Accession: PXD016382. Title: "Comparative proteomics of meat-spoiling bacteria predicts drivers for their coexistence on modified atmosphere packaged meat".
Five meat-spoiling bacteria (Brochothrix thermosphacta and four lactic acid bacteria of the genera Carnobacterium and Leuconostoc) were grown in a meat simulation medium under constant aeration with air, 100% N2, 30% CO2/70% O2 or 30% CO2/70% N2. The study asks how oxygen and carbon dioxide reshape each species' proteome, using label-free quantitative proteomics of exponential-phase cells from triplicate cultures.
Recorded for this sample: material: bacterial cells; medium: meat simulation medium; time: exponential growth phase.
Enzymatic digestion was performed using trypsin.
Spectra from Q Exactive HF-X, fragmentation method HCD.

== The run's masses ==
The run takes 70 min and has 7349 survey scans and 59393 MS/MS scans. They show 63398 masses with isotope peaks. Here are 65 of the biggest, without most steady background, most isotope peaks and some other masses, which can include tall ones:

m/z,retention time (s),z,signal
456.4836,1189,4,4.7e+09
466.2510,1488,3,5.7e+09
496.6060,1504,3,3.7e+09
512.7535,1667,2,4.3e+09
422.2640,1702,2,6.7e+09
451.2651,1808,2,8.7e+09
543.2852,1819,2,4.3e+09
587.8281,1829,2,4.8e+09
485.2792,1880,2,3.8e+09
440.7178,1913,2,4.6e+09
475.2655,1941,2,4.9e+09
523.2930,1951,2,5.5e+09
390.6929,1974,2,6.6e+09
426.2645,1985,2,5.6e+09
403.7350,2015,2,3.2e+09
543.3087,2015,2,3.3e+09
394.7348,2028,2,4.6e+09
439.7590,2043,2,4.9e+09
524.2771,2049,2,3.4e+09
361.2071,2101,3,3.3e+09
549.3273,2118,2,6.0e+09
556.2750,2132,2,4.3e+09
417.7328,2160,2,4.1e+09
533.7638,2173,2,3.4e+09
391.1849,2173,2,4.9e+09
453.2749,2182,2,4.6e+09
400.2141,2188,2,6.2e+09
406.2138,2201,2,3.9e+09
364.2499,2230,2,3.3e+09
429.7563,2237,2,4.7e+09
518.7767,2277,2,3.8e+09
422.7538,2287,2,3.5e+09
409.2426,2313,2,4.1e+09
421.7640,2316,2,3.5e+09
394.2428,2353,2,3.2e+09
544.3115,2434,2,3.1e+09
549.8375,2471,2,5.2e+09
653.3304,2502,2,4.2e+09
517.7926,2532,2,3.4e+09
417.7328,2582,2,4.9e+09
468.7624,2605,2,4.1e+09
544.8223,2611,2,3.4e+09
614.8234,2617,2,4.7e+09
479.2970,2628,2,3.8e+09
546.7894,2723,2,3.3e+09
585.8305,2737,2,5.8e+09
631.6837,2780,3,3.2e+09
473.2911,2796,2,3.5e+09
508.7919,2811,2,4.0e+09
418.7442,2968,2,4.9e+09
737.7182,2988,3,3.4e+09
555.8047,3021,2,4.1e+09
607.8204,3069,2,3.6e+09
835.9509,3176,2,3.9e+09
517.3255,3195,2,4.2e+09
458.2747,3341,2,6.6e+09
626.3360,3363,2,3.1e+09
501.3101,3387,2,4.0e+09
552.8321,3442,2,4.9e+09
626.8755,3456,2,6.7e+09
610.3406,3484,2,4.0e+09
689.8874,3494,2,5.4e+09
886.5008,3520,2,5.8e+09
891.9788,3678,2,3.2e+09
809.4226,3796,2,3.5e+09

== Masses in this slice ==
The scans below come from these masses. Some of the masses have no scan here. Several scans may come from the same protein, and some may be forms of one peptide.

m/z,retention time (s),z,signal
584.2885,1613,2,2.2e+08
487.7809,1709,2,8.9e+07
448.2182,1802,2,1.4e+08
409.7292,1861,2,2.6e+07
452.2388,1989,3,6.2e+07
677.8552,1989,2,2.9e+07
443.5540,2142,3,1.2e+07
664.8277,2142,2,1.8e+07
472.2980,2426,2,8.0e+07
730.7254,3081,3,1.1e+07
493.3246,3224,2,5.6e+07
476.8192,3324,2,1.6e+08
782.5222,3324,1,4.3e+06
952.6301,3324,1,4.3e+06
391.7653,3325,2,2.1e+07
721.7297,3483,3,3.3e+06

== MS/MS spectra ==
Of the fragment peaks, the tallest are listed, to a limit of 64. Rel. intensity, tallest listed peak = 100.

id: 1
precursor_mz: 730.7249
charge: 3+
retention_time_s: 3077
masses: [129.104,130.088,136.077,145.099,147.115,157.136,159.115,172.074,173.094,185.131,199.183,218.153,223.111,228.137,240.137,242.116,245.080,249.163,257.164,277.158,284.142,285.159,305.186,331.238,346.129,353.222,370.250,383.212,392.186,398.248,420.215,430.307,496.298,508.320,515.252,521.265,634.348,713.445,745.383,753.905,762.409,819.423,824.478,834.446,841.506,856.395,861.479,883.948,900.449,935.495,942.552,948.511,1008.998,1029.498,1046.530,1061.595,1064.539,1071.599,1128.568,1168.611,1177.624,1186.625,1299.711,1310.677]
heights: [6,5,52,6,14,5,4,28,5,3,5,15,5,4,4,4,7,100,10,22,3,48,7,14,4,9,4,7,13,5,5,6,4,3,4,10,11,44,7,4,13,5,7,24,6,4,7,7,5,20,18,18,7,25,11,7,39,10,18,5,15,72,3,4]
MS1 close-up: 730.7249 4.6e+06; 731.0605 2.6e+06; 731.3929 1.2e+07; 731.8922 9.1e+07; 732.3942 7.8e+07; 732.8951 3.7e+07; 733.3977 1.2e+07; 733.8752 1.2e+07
Sequence: ALTLRDDDEVLSVQITDGTK picked at isotope +1, probability 0.99
Protein: DNA gyrase subunit A (gyrA, A0ABP2B7P3)
Ion assignments:
147.115 → y1
305.186 → y3
420.215 → y4
521.265 → y5
634.348 → y6
762.409 → y7
861.479 → y8
948.511 → y9
1061.595 → y10
185.131 → b2
900.449 → b8
1029.498 → b9
515.252 → b9^2
1128.568 → b10
129.104 → y1-18
130.088 → y1-17
745.383 → y7-17
1310.677 → b12-18
157.136 → a2

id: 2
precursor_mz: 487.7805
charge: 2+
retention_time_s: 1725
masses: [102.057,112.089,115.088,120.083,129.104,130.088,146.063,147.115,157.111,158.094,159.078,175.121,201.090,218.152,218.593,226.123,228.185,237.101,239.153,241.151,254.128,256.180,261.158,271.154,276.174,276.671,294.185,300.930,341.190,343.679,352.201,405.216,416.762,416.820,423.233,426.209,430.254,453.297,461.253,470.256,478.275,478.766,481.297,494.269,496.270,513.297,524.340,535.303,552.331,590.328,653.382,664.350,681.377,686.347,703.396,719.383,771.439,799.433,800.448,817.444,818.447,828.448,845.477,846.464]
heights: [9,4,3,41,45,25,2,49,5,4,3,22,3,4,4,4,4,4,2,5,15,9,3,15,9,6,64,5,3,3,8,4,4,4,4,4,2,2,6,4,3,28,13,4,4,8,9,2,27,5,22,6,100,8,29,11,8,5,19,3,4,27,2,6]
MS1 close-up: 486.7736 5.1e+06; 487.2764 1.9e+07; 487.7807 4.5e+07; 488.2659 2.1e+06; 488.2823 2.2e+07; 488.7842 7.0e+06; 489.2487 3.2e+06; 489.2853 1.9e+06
Sequence: RVPQAEFK, probability 0.99
Protein: DNA gyrase subunit A (gyrA, A0ABP2B7P3)
Ion assignments:
147.115 → y1
294.185 → y2
423.233 → y3
494.269 → y4
719.383 → y6
818.447 → y7
256.180 → b2
481.297 → b4
241.151 → b4^2
552.331 → b5
276.671 → b5^2
681.377 → b6
341.190 → b6^2
828.448 → b7
129.104 → y1-18
130.088 → y1-17
276.174 → y2-18
405.216 → y3-18
800.448 → y7-18
239.153 → b2-17
535.303 → b5-17
664.350 → b6-17
228.185 → a2
453.297 → a4
524.340 → a5
653.382 → a6
201.090 → int(AE)
226.123 → int(PQ)
102.057 → immonium E
112.089 → immonium R-17
120.083 → immonium F

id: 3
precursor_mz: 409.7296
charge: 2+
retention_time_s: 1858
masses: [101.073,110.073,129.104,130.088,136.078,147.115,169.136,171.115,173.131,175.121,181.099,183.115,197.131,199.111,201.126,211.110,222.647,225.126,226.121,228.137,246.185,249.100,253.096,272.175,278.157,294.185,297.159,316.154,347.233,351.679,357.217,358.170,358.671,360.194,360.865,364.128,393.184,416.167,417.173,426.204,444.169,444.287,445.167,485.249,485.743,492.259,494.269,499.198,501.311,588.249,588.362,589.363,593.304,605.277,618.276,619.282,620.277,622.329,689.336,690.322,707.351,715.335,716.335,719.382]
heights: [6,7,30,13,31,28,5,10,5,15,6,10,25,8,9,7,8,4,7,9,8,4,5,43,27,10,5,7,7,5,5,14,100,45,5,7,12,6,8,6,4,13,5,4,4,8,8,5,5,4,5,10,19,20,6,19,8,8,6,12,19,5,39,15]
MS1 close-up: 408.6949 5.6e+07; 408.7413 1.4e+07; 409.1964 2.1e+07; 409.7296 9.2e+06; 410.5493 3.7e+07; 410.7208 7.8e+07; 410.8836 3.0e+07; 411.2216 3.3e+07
Compared with scan 2, the neutral mass is about 156.10 Da lighter. Shared peaks include scan 2's y1, y2, y4 and y6.
Sequence: VPQAEFK, probability 0.99
Protein: DNA gyrase subunit A (gyrA, A0ABP2B7P3)
Ion assignments:
147.115 → y1
294.185 → y2
494.269 → y4
622.329 → y5
719.382 → y6
360.194 → y6^2
197.131 → b2
129.104 → y1-18
130.088 → y1-17
351.679 → y6-17^2
169.136 → a2
101.073 → immonium Q
Likely co-fragmented peptide: LNTVDMK/2 at m/z 410.72, with b2 228.137, y2 278.157, y3 393.184, y4 492.259, y5 593.304, y6 707.351

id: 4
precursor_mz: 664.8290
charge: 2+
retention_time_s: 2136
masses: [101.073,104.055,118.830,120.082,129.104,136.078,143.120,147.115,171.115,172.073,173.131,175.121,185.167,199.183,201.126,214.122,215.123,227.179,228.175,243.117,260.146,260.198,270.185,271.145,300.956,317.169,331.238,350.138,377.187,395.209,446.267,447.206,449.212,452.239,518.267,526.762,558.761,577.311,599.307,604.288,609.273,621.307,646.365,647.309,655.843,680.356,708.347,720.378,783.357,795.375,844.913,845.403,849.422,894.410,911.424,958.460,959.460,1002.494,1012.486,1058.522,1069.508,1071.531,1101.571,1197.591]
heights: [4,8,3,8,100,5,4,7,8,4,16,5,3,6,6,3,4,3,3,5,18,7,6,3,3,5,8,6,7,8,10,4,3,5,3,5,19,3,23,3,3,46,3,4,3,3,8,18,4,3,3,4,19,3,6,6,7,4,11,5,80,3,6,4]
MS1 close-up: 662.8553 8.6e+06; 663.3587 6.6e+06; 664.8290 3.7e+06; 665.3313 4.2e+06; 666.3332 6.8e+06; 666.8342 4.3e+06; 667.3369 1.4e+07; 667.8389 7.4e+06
Sequence: MKGYEVPEYGR, probability 0.99
Protein: DNA gyrase subunit A (gyrA, A0ABP2B7P3)
Ion assignments:
175.121 → y1
395.209 → y3
621.307 → y5
720.378 → y6
849.422 → y7
1012.486 → y8
1069.508 → y9
599.307 → y10^2
260.146 → b2
317.169 → b3
609.273 → b5
708.347 → b6
243.117 → b2-17
680.356 → a6
350.138 → int(GYE)
449.212 → int(GYEV)
104.055 → immonium M
136.078 → immonium Y

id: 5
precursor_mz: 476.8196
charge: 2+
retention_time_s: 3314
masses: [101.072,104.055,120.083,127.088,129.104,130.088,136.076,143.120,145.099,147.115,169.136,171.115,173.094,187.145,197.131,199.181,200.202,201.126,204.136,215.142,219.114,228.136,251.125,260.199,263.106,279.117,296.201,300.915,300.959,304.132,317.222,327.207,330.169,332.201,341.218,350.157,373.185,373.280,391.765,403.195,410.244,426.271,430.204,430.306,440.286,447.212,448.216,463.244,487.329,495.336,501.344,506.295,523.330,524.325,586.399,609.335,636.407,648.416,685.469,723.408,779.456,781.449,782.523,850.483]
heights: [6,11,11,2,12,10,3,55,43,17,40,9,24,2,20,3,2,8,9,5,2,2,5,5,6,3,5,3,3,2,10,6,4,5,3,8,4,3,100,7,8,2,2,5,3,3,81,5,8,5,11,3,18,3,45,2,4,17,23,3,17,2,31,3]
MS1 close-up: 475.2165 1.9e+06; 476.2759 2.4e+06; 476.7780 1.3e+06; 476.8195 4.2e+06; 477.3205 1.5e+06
Sequence: GIPVVNLLK, probability 0.98
Protein: DNA gyrase subunit A (gyrA, A0ABP2B7P3)
Ion assignments:
147.115 → y1
260.199 → y2
487.329 → y4
586.399 → y5
685.469 → y6
782.523 → y7
391.765 → y7^2
171.115 → b2
129.104 → y1-18
130.088 → y1-17
143.120 → a2
296.201 → int(PVV)
327.207 → int(VNL)
410.244 → int(PVVN)
523.330 → int(PVVNL)

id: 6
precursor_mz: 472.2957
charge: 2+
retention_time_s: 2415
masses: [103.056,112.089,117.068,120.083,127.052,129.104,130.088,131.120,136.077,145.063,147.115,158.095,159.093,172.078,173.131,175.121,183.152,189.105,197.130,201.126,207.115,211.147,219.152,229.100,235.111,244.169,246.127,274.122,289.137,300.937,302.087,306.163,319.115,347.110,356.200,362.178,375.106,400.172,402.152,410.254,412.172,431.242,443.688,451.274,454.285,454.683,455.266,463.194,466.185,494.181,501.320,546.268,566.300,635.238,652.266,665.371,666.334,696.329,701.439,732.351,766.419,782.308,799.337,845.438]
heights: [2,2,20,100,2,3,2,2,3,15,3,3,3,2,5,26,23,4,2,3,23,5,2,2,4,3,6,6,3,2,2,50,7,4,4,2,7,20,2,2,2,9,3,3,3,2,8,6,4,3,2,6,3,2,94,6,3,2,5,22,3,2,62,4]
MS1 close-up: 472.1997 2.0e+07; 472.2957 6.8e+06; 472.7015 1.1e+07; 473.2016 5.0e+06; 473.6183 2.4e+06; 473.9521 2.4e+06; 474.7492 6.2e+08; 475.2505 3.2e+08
Sequence: not identified

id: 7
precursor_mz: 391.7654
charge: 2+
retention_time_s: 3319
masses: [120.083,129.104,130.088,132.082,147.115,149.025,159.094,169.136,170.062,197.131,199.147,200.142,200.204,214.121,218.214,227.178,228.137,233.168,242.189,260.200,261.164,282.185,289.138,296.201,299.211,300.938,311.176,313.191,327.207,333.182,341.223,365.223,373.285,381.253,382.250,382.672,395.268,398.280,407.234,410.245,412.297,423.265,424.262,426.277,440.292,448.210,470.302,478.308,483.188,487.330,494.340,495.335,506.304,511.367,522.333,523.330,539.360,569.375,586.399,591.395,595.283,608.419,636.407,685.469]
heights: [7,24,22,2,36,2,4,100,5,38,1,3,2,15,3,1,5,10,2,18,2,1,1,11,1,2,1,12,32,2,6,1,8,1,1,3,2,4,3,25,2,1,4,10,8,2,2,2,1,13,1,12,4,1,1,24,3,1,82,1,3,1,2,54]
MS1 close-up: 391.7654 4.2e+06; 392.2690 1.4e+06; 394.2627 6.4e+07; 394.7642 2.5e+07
Compared with scan 5, this peptide measures about 170.11 Da lighter. The two peak together, so the shorter may have broken off the longer in the ion source. Recurring here: that scan's y1, y2, y4, y5 and y6.
Sequence: PVVNLLK, probability 0.99
Protein: DNA gyrase subunit A (gyrA, A0ABP2B7P3)
Ion assignments:
147.115 → y1
260.200 → y2
373.285 → y3
487.330 → y4
586.399 → y5
685.469 → y6
197.131 → b2
296.201 → b3
410.245 → b4
523.330 → b5
129.104 → y1-18
130.088 → y1-17
242.189 → y2-18
470.302 → y4-17
569.375 → y5-17
506.304 → b5-17
169.136 → a2
382.250 → a4
495.335 → a5
199.147 → int(VV)
200.142 → int(NL-28)
214.121 → int(VN)
227.178 → int(LL)
228.137 → int(NL)
313.191 → int(VVN)
327.207 → int(VNL)
341.223 → int(NLL)
426.277 → int(VVNL)
440.292 → int(VNLL)

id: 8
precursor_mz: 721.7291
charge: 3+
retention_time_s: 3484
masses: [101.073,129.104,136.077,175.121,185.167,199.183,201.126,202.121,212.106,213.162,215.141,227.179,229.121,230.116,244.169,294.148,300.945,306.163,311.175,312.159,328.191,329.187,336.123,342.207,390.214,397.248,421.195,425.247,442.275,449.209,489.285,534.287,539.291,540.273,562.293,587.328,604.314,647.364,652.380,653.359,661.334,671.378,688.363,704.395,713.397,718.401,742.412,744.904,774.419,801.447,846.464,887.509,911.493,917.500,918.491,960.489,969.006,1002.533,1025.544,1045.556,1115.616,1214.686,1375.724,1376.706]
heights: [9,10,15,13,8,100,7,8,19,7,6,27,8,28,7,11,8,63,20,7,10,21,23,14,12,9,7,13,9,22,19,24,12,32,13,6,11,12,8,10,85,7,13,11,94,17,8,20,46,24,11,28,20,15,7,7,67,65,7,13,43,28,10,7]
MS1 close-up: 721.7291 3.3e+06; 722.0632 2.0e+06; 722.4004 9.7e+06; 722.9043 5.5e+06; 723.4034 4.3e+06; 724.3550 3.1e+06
Sequence: LIDGYLLSDKQAQAILDMR, probability 0.99
Protein: DNA gyrase subunit A (gyrA, A0ABP2B7P3)
Ion assignments:
175.121 → y1
306.163 → y2
421.195 → y3
647.364 → y5
718.401 → y6
846.464 → y7
917.500 → y8
1045.556 → y9
587.328 → y10^2
1375.724 → y12
688.363 → y12^2
744.904 → y13^2
801.447 → y14^2
911.493 → y16^2
969.006 → y17^2
1025.544 → y18^2
227.179 → b2
342.207 → b3
562.293 → b5
960.489 → y17-17^2
199.183 → a2
336.123 → int(DGY)
449.209 → int(IDGY)
101.073 → immonium Q
136.077 → immonium Y
Likely co-fragmented peptide: QTVIDLLGDVSQR/2 at m/z 722.40, with b2 230.116, b3 329.187, y3 390.214, b4 442.275, y4 489.285, y5 604.314, y6 661.334, y7 774.419, y8 887.509, y9 1002.533, y10 1115.616, y11 1214.686

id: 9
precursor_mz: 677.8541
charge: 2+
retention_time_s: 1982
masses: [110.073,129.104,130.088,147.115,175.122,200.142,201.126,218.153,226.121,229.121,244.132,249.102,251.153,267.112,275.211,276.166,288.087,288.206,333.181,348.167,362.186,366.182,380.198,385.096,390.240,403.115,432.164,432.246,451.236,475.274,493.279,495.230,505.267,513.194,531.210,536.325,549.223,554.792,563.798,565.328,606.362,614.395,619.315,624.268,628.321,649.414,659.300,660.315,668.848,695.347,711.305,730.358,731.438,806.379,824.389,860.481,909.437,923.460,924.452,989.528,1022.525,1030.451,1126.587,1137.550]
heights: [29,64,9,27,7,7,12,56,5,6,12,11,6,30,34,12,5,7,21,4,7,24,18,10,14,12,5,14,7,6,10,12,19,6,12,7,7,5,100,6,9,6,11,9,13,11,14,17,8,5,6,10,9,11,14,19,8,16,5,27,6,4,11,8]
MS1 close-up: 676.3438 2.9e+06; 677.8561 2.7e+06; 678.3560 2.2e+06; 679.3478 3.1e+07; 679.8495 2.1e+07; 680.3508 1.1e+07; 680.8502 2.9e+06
Sequence: VEHEESLVVDAK, probability 0.99
Protein: DNA gyrase subunit A (gyrA, A0ABP2B7P3)
Ion assignments:
147.115 → y1
218.153 → y2
333.181 → y3
432.246 → y4
731.438 → y7
860.481 → y8
989.528 → y9
1126.587 → y10
563.798 → y10^2
628.321 → y11^2
229.121 → b2
366.182 → b3
495.230 → b4
624.268 → b5
711.305 → b6
824.389 → b7
923.460 → b8
1022.525 → b9
1137.550 → b10
129.104 → y1-18
130.088 → y1-17
200.142 → y2-18
554.792 → y10-18^2
619.315 → y11-18^2
348.167 → b3-18
806.379 → b7-18
201.126 → a2
668.848 → p-18^2
249.102 → int(EH-18)
267.112 → int(EH)
110.073 → immonium H

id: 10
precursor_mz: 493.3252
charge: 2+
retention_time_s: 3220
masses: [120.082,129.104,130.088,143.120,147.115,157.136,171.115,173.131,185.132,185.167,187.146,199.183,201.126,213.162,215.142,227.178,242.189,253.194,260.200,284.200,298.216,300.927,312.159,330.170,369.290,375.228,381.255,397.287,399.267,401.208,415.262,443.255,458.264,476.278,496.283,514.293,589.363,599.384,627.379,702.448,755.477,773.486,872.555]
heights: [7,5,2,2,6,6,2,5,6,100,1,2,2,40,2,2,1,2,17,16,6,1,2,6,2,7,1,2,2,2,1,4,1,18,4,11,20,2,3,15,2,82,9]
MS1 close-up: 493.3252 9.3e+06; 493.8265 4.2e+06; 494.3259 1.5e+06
Sequence: LVALITDLK, probability 0.99
Protein: DNA gyrase subunit A (gyrA, A0ABP2B7P3)
Ion assignments:
147.115 → y1
260.200 → y2
375.228 → y3
476.278 → y4
589.363 → y5
702.448 → y6
773.486 → y7
872.555 → y8
213.162 → b2
284.200 → b3
397.287 → b4
129.104 → y1-18
130.088 → y1-17
242.189 → y2-18
458.264 → y4-18
755.477 → y7-18
185.167 → a2
369.290 → a4
143.120 → int(VA-28)
157.136 → int(AL-28)
171.115 → int(VA)
185.132 → int(AL)
187.146 → int(IT-28)
199.183 → int(LI-28)
215.142 → int(IT)
227.178 → int(LI)
298.216 → int(ALI)
312.159 → int(ITD-18)
330.170 → int(ITD)
399.267 → int(ALIT)
443.255 → int(LITD)

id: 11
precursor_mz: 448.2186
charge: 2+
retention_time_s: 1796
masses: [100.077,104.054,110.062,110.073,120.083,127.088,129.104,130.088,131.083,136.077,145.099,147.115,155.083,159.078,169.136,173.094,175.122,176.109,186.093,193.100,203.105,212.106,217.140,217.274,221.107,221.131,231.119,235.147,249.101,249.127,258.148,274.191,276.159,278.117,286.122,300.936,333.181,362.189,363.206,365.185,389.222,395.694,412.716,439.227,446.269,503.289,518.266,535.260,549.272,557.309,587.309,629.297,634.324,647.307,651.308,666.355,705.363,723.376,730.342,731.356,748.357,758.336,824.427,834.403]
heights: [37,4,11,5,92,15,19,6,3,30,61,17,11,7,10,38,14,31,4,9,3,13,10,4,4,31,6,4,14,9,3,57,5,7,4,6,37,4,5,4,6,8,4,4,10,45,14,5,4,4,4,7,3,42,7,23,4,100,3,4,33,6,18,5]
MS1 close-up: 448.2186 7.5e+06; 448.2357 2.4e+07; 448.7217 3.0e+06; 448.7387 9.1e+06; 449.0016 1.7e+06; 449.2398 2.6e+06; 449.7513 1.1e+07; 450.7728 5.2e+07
Sequence: FTEEDVR, probability 0.99
Protein: DNA gyrase subunit A (gyrA, A0ABP2B7P3)
Ion assignments:
175.122 → y1
274.191 → y2
389.222 → y3
518.266 → y4
647.307 → y5
748.357 → y6
249.127 → b2
629.297 → y5-18
730.342 → y6-18
231.119 → b2-18
221.131 → a2
120.083 → immonium F
Likely co-fragmented peptide: ATGYGIGEK/2 at m/z 448.24, with y1 147.115, b2 173.094, y2 276.159, y3 333.181, y4 446.269, y5 503.289, y6 666.355, y7 723.376, y8 824.427

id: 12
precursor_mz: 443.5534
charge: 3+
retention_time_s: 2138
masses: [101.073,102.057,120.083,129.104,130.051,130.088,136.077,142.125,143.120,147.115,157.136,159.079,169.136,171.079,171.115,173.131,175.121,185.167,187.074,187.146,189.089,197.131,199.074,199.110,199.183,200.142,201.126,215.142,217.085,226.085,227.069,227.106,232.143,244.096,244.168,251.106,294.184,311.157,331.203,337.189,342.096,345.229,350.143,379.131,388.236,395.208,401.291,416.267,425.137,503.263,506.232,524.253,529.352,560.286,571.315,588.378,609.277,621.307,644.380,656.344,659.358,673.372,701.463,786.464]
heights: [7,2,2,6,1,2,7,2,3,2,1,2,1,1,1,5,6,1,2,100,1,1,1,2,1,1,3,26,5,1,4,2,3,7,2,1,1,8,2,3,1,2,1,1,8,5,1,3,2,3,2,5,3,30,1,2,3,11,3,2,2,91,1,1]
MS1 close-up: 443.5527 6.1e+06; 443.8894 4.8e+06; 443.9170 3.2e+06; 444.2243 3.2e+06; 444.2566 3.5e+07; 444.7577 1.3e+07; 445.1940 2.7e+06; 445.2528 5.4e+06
Same neutral mass as scan 4, at another charge and at about the same time. Recurring here: scan 4's b5, y1, y3 and y5.
Sequence: MKGYEVPEYGR, probability 0.90
Protein: DNA gyrase subunit A (gyrA, A0ABP2B7P3)
Ion assignments:
175.121 → y1
232.143 → y2
395.208 → y3
524.253 → y4
621.307 → y5
311.157 → y5^2
609.277 → b5
102.057 → immonium E
136.077 → immonium Y
Likely co-fragmented peptide: VKVDEVGGEALGR/3 at m/z 443.58, with y3 345.229, y4 416.267, b5 571.315, y7 659.358

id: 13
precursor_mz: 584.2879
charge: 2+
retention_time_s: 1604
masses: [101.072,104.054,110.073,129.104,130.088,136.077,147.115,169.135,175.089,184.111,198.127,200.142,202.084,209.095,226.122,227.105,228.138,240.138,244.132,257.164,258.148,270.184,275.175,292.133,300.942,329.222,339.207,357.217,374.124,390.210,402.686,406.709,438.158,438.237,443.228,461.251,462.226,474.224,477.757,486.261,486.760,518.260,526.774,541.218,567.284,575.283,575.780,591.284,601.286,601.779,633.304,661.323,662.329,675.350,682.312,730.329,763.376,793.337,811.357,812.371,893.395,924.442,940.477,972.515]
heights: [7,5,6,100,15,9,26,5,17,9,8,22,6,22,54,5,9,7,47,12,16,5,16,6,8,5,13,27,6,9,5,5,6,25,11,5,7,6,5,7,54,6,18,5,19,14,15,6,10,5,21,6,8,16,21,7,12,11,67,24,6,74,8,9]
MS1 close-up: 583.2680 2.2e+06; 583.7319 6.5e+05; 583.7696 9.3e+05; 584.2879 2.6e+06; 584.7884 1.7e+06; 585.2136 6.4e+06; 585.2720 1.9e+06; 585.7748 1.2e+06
Sequence: DKIEDEYQK, probability 0.99
Protein: DNA gyrase subunit A (gyrA, A0ABP2B7P3)
Ion assignments:
147.115 → y1
275.175 → y2
438.237 → y3
567.284 → y4
682.312 → y5
811.357 → y6
924.442 → y7
526.774 → y8^2
244.132 → b2
357.217 → b3
486.261 → b4
601.286 → b5
730.329 → b6
893.395 → b7
129.104 → y1-18
130.088 → y1-17
257.164 → y2-18
258.148 → y2-17
518.260 → y8-17^2
226.122 → b2-18
227.105 → b2-17
339.207 → b3-18
329.222 → a3
575.283 → p-18^2
292.133 → int(YQ)
374.124 → int(EDE)
101.072 → immonium Q
136.077 → immonium Y
575.780 → p-18^2 isotope

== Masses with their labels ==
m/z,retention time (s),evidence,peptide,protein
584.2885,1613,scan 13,DKIEDEYQK,gyrA
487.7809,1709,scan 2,RVPQAEFK,gyrA
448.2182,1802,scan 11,FTEEDVR,gyrA
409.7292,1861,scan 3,VPQAEFK,gyrA
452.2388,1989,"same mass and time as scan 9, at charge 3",VEHEESLVVDAK,gyrA
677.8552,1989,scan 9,VEHEESLVVDAK,gyrA
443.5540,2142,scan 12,MKGYEVPEYGR,gyrA
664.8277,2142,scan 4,MKGYEVPEYGR,gyrA
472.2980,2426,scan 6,not assigned,-
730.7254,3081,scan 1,ALTLRDDDEVLSVQITDGTK picked at isotope +1,gyrA
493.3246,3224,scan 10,LVALITDLK,gyrA
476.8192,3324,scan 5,GIPVVNLLK,gyrA
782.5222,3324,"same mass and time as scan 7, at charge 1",PVVNLLK,gyrA
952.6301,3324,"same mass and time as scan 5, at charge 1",GIPVVNLLK,gyrA
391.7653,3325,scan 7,PVVNLLK,gyrA
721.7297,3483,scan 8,LIDGYLLSDKQAQAILDMR,gyrA

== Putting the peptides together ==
- Scans 1, 2, 3, 4, 5, 7, 8, 9, 10, 11, 12 and 13: 11 peptides of DNA gyrase subunit A (gyrA, A0ABP2B7P3). These scans cover residues 410-428, 438-455, 518-525, 569-579, 583-591, 642-661, 675-681 and 808-819 of its 851 residues.